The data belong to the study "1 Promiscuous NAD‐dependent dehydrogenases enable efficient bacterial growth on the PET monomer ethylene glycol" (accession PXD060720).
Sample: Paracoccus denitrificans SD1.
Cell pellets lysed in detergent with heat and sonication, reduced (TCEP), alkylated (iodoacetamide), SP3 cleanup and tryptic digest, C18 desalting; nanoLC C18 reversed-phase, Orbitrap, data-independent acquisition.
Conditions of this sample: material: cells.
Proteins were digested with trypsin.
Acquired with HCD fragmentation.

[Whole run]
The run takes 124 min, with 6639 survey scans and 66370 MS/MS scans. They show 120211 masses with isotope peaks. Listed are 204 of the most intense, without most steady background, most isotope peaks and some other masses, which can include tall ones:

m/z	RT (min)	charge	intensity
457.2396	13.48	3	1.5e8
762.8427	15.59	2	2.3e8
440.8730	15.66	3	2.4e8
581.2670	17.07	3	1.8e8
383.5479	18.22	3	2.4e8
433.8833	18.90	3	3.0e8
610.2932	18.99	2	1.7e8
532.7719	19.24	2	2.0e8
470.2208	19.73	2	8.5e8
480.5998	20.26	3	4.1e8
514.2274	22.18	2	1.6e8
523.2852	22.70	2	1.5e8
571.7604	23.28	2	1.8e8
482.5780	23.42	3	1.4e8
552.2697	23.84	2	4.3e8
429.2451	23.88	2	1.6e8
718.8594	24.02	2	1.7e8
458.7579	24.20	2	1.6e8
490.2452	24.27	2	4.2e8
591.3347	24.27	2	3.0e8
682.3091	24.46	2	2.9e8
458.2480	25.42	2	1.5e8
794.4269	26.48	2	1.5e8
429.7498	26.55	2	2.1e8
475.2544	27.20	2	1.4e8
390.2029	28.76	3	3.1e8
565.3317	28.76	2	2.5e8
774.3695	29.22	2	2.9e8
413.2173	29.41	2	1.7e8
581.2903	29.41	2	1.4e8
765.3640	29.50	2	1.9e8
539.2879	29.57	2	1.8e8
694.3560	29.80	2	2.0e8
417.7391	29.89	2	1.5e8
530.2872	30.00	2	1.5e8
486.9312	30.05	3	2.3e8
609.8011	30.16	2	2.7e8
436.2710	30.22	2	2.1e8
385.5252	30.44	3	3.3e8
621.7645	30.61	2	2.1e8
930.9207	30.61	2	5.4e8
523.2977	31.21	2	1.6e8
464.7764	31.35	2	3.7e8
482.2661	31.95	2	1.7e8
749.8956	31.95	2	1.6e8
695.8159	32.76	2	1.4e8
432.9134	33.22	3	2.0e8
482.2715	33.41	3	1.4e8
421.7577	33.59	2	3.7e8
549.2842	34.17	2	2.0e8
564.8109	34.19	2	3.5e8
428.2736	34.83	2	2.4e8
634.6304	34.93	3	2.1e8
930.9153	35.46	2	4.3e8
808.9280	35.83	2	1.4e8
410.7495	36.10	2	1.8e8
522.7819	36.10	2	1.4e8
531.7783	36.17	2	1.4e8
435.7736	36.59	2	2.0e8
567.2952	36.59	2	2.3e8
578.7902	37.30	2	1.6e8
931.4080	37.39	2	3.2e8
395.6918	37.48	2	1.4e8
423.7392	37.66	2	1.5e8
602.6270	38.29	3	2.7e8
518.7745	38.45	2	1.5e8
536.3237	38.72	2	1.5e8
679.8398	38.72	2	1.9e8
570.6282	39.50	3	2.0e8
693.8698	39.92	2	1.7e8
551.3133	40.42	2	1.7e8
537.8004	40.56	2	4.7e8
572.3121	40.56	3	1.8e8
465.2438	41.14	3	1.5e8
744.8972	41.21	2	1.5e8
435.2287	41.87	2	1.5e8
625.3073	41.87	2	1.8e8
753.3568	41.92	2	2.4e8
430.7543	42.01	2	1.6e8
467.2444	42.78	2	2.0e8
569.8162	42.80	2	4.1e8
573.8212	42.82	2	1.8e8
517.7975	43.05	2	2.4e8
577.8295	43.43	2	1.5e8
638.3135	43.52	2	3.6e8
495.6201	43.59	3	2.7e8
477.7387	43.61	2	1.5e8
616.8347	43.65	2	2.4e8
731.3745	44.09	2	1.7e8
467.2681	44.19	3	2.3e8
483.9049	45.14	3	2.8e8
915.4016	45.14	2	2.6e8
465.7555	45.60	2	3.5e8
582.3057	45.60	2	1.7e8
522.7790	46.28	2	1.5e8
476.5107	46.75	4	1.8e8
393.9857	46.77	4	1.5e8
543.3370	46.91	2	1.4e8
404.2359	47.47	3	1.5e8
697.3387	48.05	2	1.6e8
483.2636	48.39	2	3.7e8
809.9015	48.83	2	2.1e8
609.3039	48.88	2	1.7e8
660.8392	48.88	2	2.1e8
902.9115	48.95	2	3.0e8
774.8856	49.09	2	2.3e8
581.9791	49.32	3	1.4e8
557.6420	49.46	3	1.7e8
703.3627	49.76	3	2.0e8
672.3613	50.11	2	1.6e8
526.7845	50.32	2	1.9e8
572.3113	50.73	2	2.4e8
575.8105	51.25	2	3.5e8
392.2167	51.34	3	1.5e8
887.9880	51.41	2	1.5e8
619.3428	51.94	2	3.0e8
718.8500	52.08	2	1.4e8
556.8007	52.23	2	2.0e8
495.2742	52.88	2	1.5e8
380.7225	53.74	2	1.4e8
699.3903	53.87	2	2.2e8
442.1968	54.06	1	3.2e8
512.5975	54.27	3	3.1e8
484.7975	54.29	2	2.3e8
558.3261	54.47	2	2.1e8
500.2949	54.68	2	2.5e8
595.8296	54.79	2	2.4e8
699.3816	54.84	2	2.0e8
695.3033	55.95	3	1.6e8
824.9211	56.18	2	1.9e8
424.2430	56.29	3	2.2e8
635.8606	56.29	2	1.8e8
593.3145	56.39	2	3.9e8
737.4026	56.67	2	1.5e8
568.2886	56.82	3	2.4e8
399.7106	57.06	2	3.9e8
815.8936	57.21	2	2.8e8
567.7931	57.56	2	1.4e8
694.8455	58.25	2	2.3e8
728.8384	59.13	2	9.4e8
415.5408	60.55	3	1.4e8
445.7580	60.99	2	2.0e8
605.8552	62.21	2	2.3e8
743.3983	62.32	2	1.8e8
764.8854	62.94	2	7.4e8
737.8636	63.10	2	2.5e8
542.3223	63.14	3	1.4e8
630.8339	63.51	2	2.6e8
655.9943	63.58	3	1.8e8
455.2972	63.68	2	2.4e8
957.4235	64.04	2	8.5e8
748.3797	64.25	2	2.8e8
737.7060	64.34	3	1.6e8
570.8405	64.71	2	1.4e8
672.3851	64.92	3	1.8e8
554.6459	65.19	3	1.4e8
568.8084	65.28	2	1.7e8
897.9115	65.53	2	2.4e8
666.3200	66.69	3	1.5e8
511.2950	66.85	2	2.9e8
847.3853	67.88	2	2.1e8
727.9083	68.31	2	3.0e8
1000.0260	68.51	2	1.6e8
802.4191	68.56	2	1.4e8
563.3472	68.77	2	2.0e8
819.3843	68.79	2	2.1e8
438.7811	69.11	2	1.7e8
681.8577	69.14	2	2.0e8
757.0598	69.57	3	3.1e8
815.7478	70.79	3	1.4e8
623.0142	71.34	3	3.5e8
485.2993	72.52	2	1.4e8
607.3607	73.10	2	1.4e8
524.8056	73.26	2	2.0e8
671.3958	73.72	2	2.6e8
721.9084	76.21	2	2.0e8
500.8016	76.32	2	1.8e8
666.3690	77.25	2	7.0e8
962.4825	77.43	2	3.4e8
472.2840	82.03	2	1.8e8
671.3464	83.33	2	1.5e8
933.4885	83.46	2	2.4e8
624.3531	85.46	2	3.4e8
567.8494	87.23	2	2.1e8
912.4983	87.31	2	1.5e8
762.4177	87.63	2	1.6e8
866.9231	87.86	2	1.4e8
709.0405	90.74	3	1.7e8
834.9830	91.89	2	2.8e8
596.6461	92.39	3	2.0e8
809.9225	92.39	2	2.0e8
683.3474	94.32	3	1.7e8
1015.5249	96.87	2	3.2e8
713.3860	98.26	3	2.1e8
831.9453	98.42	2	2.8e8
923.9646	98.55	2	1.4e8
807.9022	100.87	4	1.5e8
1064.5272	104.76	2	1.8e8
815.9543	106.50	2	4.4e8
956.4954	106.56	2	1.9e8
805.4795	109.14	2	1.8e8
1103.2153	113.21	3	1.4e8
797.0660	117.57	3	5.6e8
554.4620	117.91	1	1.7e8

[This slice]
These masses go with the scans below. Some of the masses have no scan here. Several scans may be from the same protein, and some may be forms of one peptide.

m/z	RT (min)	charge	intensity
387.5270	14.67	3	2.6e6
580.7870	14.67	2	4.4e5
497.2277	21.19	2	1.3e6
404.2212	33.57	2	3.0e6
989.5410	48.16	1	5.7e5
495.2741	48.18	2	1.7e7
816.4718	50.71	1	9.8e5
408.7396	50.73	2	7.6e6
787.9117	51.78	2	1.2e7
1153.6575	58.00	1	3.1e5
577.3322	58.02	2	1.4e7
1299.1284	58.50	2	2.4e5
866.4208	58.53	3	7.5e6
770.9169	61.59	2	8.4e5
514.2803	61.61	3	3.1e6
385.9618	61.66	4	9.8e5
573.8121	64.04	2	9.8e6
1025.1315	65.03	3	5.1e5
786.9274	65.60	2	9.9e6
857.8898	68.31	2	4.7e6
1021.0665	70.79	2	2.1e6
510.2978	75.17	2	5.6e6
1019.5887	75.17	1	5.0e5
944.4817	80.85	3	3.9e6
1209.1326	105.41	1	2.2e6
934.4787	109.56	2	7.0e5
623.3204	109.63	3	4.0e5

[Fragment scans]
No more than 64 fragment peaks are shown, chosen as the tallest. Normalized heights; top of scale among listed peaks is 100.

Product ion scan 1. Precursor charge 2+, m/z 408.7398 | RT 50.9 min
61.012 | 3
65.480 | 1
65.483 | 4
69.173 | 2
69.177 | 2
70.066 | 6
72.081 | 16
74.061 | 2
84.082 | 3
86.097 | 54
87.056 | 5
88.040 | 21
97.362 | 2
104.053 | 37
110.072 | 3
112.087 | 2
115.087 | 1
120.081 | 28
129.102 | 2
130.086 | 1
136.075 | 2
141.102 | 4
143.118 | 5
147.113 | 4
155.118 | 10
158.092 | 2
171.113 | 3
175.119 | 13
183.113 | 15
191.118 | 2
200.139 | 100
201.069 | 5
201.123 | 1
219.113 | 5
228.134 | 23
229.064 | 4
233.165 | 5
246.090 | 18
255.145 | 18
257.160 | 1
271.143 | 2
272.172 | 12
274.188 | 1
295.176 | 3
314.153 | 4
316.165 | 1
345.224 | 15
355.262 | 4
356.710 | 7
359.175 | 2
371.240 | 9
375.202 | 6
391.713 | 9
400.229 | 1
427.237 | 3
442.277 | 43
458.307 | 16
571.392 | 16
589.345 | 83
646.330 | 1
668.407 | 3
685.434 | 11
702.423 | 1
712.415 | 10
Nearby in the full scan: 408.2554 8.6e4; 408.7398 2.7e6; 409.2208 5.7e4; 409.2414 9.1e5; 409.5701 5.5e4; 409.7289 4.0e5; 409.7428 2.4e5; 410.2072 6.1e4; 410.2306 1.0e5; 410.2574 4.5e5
Candidate peptides:
1. NLFAVPR	99%
From: DNA gyrase subunit A (gyrA, A1B8T7)
Matched peaks: imm. P 70.066, imm. V 72.081, imm. L/I 86.097, a1 87.056, imm. R-17 112.087, imm. F 120.081, int AV-28 143.118, y1-17 158.092, int AV 171.113, y1 175.119, int FA-28 191.118, a2 200.139, int FA 219.113, b2 228.134, y2-17 255.145, y2 272.172, y5^2 295.176, y3 371.240, b3 375.202, prec-17^2 400.229, y4 442.277, y5 589.345, y6 702.423

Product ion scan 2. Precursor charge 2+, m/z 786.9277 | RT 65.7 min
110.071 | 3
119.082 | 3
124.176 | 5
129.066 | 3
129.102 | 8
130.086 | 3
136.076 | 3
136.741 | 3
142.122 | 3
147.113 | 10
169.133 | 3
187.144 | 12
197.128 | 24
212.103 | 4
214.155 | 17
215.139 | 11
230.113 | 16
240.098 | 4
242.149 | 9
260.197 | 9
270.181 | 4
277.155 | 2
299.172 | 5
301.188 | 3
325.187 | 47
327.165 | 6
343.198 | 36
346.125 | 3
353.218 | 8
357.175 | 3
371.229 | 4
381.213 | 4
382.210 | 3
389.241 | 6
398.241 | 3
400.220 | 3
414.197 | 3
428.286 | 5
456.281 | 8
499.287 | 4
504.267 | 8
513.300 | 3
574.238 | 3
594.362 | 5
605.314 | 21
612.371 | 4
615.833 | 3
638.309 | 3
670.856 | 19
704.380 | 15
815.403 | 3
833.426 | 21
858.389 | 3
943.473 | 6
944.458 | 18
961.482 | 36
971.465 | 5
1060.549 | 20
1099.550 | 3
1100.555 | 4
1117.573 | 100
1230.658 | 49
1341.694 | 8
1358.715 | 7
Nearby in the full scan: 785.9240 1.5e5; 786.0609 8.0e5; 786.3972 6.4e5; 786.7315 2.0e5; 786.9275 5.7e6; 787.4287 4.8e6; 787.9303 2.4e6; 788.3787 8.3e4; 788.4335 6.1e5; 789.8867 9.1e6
Candidate peptides:
1. LTQLGVQEVTDELK	99%
From: DNA gyrase subunit A (gyrA, A1B8T7)
Matched peaks: y1-18 129.102, y1-17 130.086, y1 147.113, a2 187.144, b2-18 197.128, int TQ-18 212.103, int QL-28 214.155, b2 215.139, int TQ 230.113, int QL 242.149, y2 260.197, int LGV 270.181, int QLG 299.172, b3-18 325.187, b3 343.198, int TDE 346.125, int VQE 357.175, y3-18 371.229, y3 389.241, int QLGV 398.241, int TQLG 400.220, int GVQE 414.197, a4 428.286, b4 456.281, y4 504.267, b5 513.300, b6-18 594.362, y5 605.314, b6 612.371, y11^2 615.833, y12-18^2 670.856, y6 704.380, y7 833.426, y8-18 943.473, y8-17 944.458, y8 961.482, y9 1060.549, y10-17 1100.555, y10 1117.573, y11 1230.658, y12-17 1341.694, y12 1358.715

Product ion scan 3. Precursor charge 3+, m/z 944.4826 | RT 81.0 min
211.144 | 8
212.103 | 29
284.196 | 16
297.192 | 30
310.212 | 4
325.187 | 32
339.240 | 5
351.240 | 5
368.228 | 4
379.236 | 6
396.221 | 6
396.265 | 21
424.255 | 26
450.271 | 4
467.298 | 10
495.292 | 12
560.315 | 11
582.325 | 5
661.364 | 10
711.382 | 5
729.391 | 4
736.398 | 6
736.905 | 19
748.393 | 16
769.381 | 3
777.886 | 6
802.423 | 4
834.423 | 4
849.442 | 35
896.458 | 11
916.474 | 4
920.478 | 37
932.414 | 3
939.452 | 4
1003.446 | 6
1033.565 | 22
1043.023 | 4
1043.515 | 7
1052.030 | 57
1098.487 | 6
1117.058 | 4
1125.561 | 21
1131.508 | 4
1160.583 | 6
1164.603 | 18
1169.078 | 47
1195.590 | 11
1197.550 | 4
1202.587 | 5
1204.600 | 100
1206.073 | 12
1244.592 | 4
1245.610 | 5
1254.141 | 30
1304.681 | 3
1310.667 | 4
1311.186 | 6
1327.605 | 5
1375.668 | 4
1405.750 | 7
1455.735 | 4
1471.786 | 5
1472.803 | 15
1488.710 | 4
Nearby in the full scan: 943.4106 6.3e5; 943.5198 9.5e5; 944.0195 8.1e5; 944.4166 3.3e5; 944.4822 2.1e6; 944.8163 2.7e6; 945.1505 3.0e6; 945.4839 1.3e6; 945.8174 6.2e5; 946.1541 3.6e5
Candidate peptides:
1. GGPLVASFPVDRDDQIMLATSTGQSIR	99%
From: DNA gyrase subunit A (gyrA, A1B8T7)
Matched peaks: int PL 211.144, b3 212.103, int LVA 284.196, a4 297.192, int PLV 310.212, b4 325.187, b5 424.255, a6 467.298, b6 495.292, y5 560.315, b7 582.325, y6 661.364, b8-18 711.382, b8 729.391, y7 748.393, b15^2 777.886, b16^2 834.423, y8 849.442, y16^2 896.458, y9 920.478, y10 1033.565, y19-18^2 1043.023, y19-17^2 1043.515, y19^2 1052.030, y20-17^2 1117.058, y20^2 1125.561, y11 1164.603, y21^2 1169.078, y22-18^2 1195.590, y22^2 1204.600, y23-17^2 1245.610, y23^2 1254.141, y24^2 1310.667, y13 1405.750

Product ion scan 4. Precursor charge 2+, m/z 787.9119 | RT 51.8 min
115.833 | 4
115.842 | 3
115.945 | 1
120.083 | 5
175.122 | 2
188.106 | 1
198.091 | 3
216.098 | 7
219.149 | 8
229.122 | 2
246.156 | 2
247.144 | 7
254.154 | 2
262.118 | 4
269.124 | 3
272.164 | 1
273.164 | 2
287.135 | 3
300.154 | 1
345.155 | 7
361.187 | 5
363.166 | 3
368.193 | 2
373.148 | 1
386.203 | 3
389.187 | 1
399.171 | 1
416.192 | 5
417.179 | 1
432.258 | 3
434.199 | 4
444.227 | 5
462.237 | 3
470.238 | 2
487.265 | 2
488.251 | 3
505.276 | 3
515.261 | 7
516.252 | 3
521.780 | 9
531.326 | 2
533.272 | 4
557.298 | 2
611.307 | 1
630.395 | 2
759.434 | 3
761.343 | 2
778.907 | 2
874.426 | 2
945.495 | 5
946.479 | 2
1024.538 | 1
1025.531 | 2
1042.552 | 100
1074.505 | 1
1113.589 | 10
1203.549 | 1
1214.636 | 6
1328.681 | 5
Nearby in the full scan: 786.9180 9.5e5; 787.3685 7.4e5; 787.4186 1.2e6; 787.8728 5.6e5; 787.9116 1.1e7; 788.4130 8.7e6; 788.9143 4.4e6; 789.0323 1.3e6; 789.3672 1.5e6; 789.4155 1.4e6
Candidate peptides:
1. VFNTAPGEEVVSVAR	99%
From: DNA gyrase subunit A (gyrA, A1B8T7)
Matched peaks: int NT 216.098, a2 219.149, y2 246.156, b2 247.144, int FN 262.118, int NTA-18 269.124, int NTA 287.135, int FNT-18 345.155, b3 361.187, int FNT 363.166, y4 432.258, b4-18 444.227, b4 462.237, a5 505.276, b5-18 515.261, y10^2 521.780, y5 531.326, b5 533.272, y11^2 557.298, int PGEEVV 611.307, y6 630.395, y7 759.434, prec-18^2 778.907, y9 945.495, y10-18 1024.538, y10-17 1025.531, y10 1042.552, y11 1113.589, y12 1214.636, y13 1328.681

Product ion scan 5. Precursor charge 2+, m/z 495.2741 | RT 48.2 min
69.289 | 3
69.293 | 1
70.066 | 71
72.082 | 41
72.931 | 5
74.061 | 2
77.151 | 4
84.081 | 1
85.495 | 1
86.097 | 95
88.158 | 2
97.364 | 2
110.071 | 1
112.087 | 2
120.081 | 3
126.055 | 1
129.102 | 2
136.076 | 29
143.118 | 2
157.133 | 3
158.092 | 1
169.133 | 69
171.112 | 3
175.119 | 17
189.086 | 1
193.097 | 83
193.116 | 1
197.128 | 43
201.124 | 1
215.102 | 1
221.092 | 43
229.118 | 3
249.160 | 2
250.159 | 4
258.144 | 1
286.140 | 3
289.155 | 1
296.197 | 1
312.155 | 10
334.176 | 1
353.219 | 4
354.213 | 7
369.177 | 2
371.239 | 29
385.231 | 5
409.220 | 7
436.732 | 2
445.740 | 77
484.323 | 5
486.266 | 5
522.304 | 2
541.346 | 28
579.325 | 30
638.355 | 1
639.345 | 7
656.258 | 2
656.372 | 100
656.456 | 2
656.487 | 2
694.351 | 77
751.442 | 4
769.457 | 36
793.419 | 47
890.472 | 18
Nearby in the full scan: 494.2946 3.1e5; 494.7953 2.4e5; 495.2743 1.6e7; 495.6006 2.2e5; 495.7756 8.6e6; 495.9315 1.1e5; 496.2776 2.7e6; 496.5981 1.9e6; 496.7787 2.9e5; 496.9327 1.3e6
Candidate peptides:
1. VPVDGISFR	99%
From: DNA gyrase subunit A (gyrA, A1B8T7)
Matched peaks: imm. P 70.066, imm. V 72.082, imm. L/I 86.097, imm. R-17 112.087, imm. F 120.081, int GI-28 143.118, y1-17 158.092, a2 169.133, int GI 171.112, y1 175.119, b2 197.128, int IS 201.124, int VD 215.102, int GIS 258.144, int DGI 286.140, b3 296.197, int PVD 312.155, int PVDG 369.177, y3 409.220, y8-18^2 436.732, y8^2 445.740, prec-18^2 486.266, y4 522.304, y5 579.325, y6 694.351, y7 793.419, y8 890.472
Probable co-eluting peptide: GYLDGIPVR (2+, m/z 495.27): b2 221.092, b3 334.176, y3 371.239, y4 484.323, y5 541.346, y6 656.372, y7 769.457

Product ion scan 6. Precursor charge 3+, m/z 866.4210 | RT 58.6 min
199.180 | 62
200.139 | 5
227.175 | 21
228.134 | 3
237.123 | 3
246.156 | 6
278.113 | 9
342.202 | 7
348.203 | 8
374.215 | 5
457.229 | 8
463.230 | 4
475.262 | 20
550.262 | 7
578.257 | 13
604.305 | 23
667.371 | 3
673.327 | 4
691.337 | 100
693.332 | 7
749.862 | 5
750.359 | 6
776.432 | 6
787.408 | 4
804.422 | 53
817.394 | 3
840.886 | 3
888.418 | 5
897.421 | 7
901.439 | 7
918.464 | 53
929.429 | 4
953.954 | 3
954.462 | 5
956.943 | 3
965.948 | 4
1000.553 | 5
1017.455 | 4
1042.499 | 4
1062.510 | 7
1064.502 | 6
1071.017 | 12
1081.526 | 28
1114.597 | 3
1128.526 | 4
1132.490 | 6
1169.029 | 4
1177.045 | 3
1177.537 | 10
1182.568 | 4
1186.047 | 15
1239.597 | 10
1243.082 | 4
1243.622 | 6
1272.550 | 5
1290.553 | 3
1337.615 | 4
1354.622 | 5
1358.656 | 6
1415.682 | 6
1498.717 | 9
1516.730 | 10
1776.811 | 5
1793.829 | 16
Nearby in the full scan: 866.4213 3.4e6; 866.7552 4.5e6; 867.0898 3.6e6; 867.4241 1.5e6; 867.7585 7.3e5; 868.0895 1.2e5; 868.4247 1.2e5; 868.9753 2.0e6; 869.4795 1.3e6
Candidate peptides:
1. LIDDPLHPVNEDGTYNLSETQAR	99%
From: DNA gyrase subunit A (gyrA, A1B8T7)
Matched peaks: a2 199.180, int NL-28 200.139, b2 227.175, int NL 228.134, y2 246.156, int YN 278.113, b3 342.202, int PLH 348.203, y3 374.215, b4 457.229, int DPLH 463.230, y4 475.262, y5 604.305, b6 667.371, y6-18 673.327, y6 691.337, b14-18^2 749.862, b14-17^2 750.359, a7 776.432, b7 804.422, b16-18^2 888.418, b16^2 897.421, y8-17 901.439, y8 918.464, b17^2 953.954, b17^2 iso1 954.462, y17-18^2 956.943, y17^2 965.948, b9 1000.553, y19-17^2 1062.510, y9-17 1064.502, y19^2 1071.017, y9 1081.526, b10 1114.597, y20^2 1128.526, y21-18^2 1177.045, y21-17^2 1177.537, y10 1182.568, y21^2 1186.047, y11 1239.597, b11 1243.622, y12 1354.622, b12 1358.656, b13 1415.682, b14-18 1498.717, b14 1516.730, b16-17 1776.811, b16 1793.829

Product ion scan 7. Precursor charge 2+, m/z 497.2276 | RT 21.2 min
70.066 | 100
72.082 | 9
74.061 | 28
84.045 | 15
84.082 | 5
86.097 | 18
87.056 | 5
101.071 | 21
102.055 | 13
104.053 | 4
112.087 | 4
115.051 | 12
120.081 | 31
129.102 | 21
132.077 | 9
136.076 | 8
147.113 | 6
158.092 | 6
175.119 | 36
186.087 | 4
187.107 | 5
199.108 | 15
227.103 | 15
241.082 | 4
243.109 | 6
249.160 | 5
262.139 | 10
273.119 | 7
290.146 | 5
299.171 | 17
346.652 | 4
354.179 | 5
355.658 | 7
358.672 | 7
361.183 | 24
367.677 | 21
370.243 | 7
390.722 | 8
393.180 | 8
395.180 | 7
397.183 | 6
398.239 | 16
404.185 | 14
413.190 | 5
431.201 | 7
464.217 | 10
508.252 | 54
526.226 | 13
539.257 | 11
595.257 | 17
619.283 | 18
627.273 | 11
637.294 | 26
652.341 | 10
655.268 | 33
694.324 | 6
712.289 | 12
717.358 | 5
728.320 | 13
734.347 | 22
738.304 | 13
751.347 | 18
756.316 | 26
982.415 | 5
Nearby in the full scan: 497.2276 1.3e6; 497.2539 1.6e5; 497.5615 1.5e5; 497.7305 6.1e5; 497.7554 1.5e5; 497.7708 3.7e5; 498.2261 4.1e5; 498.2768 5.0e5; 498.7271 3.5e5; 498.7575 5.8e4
Candidate peptides:
1. GGQGVMAMDK	90%
From: DNA gyrase subunit A (gyrA, A1B8T7)
Matched peaks: imm. V 72.082, imm. Q-17 84.045, imm. K-17 84.082, a2 87.056, imm. Q 101.071, imm. M 104.053, b2 115.051, y1-18 129.102, y1 147.113, b3 243.109, y2 262.139, y3 393.180, y8-18^2 431.201, y4 464.217, y5 595.257, y6 694.324, y7 751.347

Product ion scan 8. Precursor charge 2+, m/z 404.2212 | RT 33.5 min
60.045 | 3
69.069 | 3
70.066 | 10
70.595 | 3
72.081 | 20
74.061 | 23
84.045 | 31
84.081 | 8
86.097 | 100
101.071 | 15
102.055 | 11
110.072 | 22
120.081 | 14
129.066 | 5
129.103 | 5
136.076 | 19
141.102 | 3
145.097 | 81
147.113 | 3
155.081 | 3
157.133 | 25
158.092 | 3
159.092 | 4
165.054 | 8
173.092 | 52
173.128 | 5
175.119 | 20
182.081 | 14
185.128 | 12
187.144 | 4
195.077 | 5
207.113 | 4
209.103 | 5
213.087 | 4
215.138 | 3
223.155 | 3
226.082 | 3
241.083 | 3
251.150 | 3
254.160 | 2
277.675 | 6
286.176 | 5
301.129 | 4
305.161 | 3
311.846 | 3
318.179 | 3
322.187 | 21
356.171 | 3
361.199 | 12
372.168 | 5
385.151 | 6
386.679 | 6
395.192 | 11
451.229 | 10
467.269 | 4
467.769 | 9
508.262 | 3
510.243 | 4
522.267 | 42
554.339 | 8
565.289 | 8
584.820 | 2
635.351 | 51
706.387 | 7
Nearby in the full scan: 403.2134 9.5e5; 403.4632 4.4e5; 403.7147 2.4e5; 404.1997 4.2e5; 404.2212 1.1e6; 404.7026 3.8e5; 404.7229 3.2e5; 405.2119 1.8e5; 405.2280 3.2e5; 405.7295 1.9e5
Candidate peptides:
1. TALAEFR	99%
From: DNA gyrase subunit A (gyrA, A1B8T7)
Matched peaks: a1 74.061, imm. E-18 84.045, imm. L/I 86.097, imm. E 102.055, imm. F 120.081, a2 145.097, b2-18 155.081, int AL-28 157.133, y1-17 158.092, b2 173.092, y1 175.119, int AL 185.128, b3 286.176, y2-17 305.161, y5^2 318.179, y2 322.187, y3 451.229, y4 522.267, y5 635.351, y6 706.387

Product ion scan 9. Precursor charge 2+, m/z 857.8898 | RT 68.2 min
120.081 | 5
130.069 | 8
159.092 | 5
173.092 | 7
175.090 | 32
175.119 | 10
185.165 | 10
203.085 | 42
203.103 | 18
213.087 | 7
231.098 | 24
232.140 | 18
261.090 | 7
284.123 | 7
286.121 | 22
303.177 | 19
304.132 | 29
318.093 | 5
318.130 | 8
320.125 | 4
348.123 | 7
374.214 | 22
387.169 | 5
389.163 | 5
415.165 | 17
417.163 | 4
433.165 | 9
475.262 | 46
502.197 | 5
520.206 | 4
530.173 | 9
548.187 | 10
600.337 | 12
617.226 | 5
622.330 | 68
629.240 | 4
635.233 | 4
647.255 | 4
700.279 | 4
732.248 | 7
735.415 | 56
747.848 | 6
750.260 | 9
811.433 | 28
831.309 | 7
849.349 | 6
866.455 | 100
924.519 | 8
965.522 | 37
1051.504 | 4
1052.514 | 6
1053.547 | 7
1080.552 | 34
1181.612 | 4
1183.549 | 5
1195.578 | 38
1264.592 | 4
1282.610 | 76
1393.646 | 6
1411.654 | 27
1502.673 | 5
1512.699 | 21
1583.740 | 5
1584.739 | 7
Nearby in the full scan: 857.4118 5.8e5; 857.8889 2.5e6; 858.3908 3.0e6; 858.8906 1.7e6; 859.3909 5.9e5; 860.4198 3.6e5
Candidate peptides:
1. MATESDDVMLFTAAGR	99%
From: DNA gyrase subunit A (gyrA, A1B8T7)
Matched peaks: imm. F 120.081, int AT 173.092, a2 175.090, y1 175.119, b2 203.085, int TE-28 203.103, int TE-18 213.087, int TE 231.098, y2 232.140, b3-18 286.121, y3 303.177, b3 304.132, int SDD 318.093, int TES 318.130, y4 374.214, b4-18 415.165, int SDDV 417.163, y5 475.262, b5-18 502.197, b5 520.206, b6-18 617.226, y6 622.330, b6 635.233, b7-18 732.248, y7 735.415, y14-18^2 747.848, b7 750.260, y8 866.455, y9 965.522, y10 1080.552, y11 1195.578, y12-18 1264.592, y12 1282.610, y13-18 1393.646, y13 1411.654, y14 1512.699, y15 1583.740, y15 iso1 1584.739

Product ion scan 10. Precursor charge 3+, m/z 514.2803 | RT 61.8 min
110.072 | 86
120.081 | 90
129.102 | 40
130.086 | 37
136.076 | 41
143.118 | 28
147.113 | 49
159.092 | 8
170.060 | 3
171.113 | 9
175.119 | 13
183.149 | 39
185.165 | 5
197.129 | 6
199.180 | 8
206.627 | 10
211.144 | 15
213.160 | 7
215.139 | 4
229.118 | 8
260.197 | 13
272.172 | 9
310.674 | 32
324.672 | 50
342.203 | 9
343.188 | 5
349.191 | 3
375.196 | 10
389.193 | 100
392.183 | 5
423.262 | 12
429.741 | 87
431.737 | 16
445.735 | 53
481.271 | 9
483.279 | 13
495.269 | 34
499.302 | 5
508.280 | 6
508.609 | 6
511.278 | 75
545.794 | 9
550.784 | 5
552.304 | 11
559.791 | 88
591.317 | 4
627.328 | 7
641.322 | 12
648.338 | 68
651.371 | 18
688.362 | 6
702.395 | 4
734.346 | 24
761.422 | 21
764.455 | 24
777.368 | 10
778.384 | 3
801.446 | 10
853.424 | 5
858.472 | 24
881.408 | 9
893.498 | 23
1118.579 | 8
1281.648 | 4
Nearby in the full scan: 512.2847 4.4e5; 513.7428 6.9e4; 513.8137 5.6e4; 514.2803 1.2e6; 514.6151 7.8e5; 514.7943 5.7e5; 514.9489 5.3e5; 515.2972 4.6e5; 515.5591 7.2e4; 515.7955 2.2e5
Candidate peptides:
1. RWPAHEIVEYLK	99%
From: DNA gyrase subunit A (gyrA, A1B8T7)
Matched peaks: imm. H 110.072, y1-18 129.102, y1-17 130.086, imm. Y 136.076, y1 147.113, imm. W 159.092, int IV-28 185.165, int IV 213.160, int VE 229.118, y2 260.197, b5^2 324.672, int EIV 342.203, b2 343.188, b6^2 389.193, int VEY 392.183, y3 423.262, b7^2 445.735, a4 483.279, b8^2 495.269, prec-18^3 508.280, prec-17^3 508.609, b4 511.278, b9-18^2 550.784, y4 552.304, b9^2 559.791, y10-17^2 591.317, b10^2 641.322, b5 648.338, y5 651.371, y6 764.455, y7 893.498, b9 1118.579, b10 1281.648

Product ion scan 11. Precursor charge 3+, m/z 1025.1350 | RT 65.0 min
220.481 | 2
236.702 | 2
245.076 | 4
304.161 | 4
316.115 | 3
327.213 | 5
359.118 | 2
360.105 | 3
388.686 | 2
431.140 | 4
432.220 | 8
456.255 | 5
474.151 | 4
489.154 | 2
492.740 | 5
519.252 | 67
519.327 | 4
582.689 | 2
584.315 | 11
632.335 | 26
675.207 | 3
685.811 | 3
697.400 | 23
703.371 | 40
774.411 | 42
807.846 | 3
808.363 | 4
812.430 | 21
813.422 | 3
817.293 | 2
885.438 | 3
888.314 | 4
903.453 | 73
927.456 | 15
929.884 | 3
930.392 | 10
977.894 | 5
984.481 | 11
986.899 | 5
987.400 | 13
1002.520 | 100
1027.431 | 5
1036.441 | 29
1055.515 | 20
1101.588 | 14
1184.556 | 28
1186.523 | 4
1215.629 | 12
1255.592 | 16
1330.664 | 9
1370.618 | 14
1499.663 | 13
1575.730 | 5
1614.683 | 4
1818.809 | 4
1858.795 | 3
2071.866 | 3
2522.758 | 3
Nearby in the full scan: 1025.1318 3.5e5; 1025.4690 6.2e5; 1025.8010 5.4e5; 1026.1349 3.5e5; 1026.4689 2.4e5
Candidate peptides:
1. RAVEGALDDGAEADEDEDNVVEAAISQER	99%
From: DNA gyrase subunit A (gyrA, A1B8T7)
Matched peaks: int DE 245.076, y2 304.161, int EAD 316.115, b3 327.213, int EDN 359.118, int DED 360.105, int ADED 431.140, y3 432.220, b4 456.255, b10^2 492.740, y4 519.252, b6 584.315, y5 632.335, b14^2 685.811, b7 697.400, y6 703.371, y7 774.411, b16^2 807.846, b8 812.430, y8-18 885.438, y8 903.453, b9 927.456, b18^2 929.884, b19-18^2 977.894, b10 984.481, b19^2 986.899, y9 1002.520, b20-18^2 1027.431, b20^2 1036.441, b11 1055.515, y10 1101.588, b12 1184.556, y11 1215.629, b13 1255.592, y12 1330.664, b14 1370.618, b15 1499.663, b16 1614.683, y16 1818.809, b20 2071.866

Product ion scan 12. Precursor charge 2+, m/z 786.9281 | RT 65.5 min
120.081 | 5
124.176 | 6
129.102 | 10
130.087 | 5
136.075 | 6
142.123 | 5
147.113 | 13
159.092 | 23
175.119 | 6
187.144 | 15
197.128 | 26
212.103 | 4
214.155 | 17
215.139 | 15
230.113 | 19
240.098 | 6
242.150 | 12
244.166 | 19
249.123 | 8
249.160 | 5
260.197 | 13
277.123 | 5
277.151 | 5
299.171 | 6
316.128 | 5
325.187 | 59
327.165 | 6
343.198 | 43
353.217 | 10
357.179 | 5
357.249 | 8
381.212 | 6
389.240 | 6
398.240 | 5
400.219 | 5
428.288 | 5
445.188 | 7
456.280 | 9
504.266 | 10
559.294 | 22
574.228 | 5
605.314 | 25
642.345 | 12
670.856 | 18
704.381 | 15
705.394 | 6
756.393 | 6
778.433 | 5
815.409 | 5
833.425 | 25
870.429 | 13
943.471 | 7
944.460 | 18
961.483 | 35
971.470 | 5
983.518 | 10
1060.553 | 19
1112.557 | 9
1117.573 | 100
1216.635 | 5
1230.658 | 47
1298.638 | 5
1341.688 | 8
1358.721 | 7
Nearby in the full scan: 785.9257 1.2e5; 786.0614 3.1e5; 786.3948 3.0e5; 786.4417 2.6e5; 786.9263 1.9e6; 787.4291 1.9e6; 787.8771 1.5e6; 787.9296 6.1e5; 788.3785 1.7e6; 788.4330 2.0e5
Same precursor as scan 2 and at about the same time. Recurring here: that scan's y5, y6, y7, y8, y9, y10, y11 and y12.
Candidate peptides:
1. LTQLGVQEVTDELK	99%
From: DNA gyrase subunit A (gyrA, A1B8T7)
Matched peaks: y1-18 129.102, y1-17 130.087, y1 147.113, a2 187.144, b2-18 197.128, int TQ-18 212.103, int QL-28 214.155, b2 215.139, int TQ 230.113, int QL 242.150, y2 260.197, int QLG 299.171, b3-18 325.187, b3 343.198, int VQE 357.179, y3 389.240, int QLGV 398.240, int TQLG 400.219, a4 428.288, b4 456.280, y4 504.266, y10^2 559.294, y5 605.314, y12-18^2 670.856, y6 704.381, y7-18 815.409, y7 833.425, y8-18 943.471, y8-17 944.460, y8 961.483, y9 1060.553, y10 1117.573, y11 1230.658, y12-17 1341.688, y12 1358.721
Probable co-eluting peptide: EFWELNNPSDVPK (2+, m/z 787.88): y2 244.166, y6 642.345, y7 756.393, y8 870.429, y9 983.518, y10 1112.557, y11 1298.638

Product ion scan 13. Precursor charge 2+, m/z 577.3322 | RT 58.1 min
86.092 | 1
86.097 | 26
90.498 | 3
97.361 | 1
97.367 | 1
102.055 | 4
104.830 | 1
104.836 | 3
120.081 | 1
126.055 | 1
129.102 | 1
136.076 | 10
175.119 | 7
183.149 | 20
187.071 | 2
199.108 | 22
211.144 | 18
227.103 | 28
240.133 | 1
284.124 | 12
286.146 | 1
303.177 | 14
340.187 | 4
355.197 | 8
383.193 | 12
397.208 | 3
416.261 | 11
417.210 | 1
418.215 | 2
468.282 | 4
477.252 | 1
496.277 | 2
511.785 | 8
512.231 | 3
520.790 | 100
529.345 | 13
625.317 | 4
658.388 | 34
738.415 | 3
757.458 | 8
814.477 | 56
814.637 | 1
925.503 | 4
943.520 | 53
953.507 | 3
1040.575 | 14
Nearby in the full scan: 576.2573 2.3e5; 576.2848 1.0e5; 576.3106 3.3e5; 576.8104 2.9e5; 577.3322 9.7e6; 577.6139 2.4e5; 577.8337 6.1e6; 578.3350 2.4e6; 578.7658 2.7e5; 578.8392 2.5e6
Candidate peptides:
1. LPEGVELIGAR	99%
From: DNA gyrase subunit A (gyrA, A1B8T7)
Matched peaks: imm. L/I 86.097, imm. E 102.055, y1 175.119, a2 183.149, int EG 187.071, int PE-28 199.108, b2 211.144, int PE 227.103, int PEG 284.124, y3 303.177, b3 340.187, int PEGV 383.193, b4 397.208, y4 416.261, a5 468.282, b5 496.277, y10-18^2 511.785, int PEGVE 512.231, y10^2 520.790, y5 529.345, b6 625.317, y6 658.388, y7 757.458, y8 814.477, y9-18 925.503, y9 943.520, y10 1040.575

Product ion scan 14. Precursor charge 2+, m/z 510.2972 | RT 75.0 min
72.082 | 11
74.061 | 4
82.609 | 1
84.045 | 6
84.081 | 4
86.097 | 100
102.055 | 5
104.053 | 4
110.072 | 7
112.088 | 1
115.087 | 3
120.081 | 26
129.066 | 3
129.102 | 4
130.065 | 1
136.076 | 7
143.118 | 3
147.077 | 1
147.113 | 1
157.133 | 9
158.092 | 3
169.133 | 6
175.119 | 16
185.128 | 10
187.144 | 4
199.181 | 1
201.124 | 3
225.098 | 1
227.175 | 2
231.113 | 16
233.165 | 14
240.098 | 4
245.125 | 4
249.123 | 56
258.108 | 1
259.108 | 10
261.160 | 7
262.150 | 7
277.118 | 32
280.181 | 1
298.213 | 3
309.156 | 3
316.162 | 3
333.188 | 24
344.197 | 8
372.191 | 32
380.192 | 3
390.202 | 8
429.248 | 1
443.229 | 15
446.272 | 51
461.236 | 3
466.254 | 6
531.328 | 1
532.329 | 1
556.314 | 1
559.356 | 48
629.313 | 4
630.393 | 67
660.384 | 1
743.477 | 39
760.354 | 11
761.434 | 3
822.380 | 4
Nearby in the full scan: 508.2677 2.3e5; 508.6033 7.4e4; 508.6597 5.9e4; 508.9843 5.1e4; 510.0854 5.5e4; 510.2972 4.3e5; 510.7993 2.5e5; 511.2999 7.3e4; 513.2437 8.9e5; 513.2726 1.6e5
Candidate peptides:
1. EFLAILASR	99%
From: DNA gyrase subunit A (gyrA, A1B8T7)
Matched peaks: imm. E-18 84.045, imm. L/I 86.097, a1 102.055, imm. R-17 112.088, imm. F 120.081, int LA-28 157.133, y1-17 158.092, y1 175.119, int LA 185.128, int IL-28 199.181, int IL 227.175, int FL-28 233.165, y2-17 245.125, a2 249.123, b2-18 259.108, int FL 261.160, y2 262.150, b2 277.118, y5^2 280.181, int LAI 298.213, y3-17 316.162, y3 333.188, b3-18 372.191, b3 390.202, y4-17 429.248, b4-18 443.229, y4 446.272, b4 461.236, b5-18 556.314, y5 559.356, y6 630.393, y7 743.477

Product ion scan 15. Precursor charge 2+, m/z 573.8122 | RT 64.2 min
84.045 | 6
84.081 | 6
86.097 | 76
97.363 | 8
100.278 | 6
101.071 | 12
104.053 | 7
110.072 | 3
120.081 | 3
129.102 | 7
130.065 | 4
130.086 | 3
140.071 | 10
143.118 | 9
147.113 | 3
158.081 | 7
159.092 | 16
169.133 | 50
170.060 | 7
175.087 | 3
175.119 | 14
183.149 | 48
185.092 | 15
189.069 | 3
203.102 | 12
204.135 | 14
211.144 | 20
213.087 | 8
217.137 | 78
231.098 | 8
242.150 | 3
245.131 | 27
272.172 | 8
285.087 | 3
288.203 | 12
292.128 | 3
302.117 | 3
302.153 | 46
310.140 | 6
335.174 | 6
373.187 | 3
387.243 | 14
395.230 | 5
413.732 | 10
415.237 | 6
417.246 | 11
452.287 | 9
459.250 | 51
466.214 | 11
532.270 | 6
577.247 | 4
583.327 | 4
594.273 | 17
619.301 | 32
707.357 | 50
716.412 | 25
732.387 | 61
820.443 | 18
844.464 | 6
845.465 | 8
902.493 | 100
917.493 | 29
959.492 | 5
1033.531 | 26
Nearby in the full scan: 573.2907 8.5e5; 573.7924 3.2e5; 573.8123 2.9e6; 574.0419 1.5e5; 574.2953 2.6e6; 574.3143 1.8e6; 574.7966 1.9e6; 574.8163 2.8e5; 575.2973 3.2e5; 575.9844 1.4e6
Candidate peptides:
1. IMGIISDELR	99%
From: DNA gyrase subunit A (gyrA, A1B8T7)
Matched peaks: imm. E-18 84.045, imm. L/I 86.097, imm. M 104.053, y1 175.119, int MG 189.069, a2 217.137, b2 245.131, y2 288.203, b3 302.153, a4 387.243, b4 415.237, y3 417.246, y4 532.270, y5 619.301, y6 732.387, y7 845.465, y8 902.493, y9 1033.531
Probable co-eluting peptide: ETPILQMMGK (2+, m/z 574.29): y1 147.113, y2 204.135, b2 231.098, y3 335.174, y4 466.214, y5 594.273, y6 707.357, y7 820.443, y8 917.493

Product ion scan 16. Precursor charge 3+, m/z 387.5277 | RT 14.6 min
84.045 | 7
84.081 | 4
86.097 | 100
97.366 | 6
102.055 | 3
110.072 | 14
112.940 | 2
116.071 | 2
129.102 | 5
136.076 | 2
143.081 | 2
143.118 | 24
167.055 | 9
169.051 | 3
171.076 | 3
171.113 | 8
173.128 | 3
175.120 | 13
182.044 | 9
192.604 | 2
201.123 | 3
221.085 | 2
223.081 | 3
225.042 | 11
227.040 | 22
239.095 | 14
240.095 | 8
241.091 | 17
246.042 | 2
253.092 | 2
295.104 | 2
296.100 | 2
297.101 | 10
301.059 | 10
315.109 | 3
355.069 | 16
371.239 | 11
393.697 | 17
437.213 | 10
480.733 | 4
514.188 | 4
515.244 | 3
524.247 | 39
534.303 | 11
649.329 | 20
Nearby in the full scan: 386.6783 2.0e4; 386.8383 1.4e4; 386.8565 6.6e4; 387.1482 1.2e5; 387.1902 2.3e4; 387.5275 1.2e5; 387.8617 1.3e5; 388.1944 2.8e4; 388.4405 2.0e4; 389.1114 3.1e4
Candidate peptides:
1. ISSSHDYPVR	99%
From: DNA gyrase subunit A (gyrA, A1B8T7)
Matched peaks: imm. L/I 86.097, imm. H 110.072, imm. Y 136.076, a2 173.128, y1 175.120, b2 201.123, int HD 253.092, y3 371.239, y6^2 393.697, y7^2 437.213, y8^2 480.733, y9-18^2 515.244, y9^2 524.247, y4 534.303, y5 649.329

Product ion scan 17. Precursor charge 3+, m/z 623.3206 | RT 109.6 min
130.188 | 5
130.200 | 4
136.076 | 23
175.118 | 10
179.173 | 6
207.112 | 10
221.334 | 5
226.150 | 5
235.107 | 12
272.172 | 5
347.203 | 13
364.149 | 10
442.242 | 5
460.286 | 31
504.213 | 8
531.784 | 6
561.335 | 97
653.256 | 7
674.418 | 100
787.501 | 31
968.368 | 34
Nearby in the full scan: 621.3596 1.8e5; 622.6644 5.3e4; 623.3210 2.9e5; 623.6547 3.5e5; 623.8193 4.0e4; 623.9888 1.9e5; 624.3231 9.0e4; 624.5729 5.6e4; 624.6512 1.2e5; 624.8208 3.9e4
Candidate peptides:
1. YAEMSAAEDLILTITAR	99%
From: DNA gyrase subunit A (gyrA, A1B8T7)
Matched peaks: imm. Y 136.076, y1 175.118, a2 207.112, b2 235.107, y3 347.203, b3 364.149, y4 460.286, y5 561.335, b6 653.256, y6 674.418, y7 787.501, b9 968.368

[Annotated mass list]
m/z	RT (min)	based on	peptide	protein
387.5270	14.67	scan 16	ISSSHDYPVR	gyrA
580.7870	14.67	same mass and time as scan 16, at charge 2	ISSSHDYPVR	gyrA
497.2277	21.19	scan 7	GGQGVMAMDK	gyrA
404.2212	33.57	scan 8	TALAEFR	gyrA
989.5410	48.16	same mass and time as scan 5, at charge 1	VPVDGISFR	gyrA
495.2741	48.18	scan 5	VPVDGISFR	gyrA
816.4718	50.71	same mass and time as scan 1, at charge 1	NLFAVPR	gyrA
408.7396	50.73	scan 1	NLFAVPR	gyrA
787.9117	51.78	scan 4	VFNTAPGEEVVSVAR	gyrA
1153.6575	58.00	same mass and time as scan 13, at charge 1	LPEGVELIGAR	gyrA
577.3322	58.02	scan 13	LPEGVELIGAR	gyrA
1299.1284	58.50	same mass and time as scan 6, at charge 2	LIDDPLHPVNEDGTYNLSETQAR	gyrA
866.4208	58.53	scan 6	LIDDPLHPVNEDGTYNLSETQAR	gyrA
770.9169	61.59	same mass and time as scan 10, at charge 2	RWPAHEIVEYLK	gyrA
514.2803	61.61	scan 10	RWPAHEIVEYLK	gyrA
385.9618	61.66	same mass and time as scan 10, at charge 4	RWPAHEIVEYLK	gyrA
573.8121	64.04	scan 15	IMGIISDELR	gyrA
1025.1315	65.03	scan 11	RAVEGALDDGAEADEDEDNVVEAAISQER	gyrA
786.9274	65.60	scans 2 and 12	LTQLGVQEVTDELK	gyrA
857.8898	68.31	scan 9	MATESDDVMLFTAAGR	gyrA
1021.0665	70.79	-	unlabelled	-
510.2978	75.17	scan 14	EFLAILASR	gyrA
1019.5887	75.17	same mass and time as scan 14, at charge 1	EFLAILASR	gyrA
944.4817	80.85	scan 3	GGPLVASFPVDRDDQIMLATSTGQSIR	gyrA
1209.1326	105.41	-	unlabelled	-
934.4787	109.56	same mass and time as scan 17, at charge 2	YAEMSAAEDLILTITAR	gyrA
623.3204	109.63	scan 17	YAEMSAAEDLILTITAR	gyrA

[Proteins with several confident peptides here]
- Scans 1, 2, 3, 4, 5, 6, 7, 8, 9, 10, 11, 12, 13, 14, 15, 16 and 17: 16 peptides of DNA gyrase subunit A (gyrA, A1B8T7). These scans cover residues 431-465, 475-488, 496-504, 507-516, 520-526, 561-567, 688-714, 769-814, 819-828, 831-840, 844-879 and 888-902 of its 913 residues.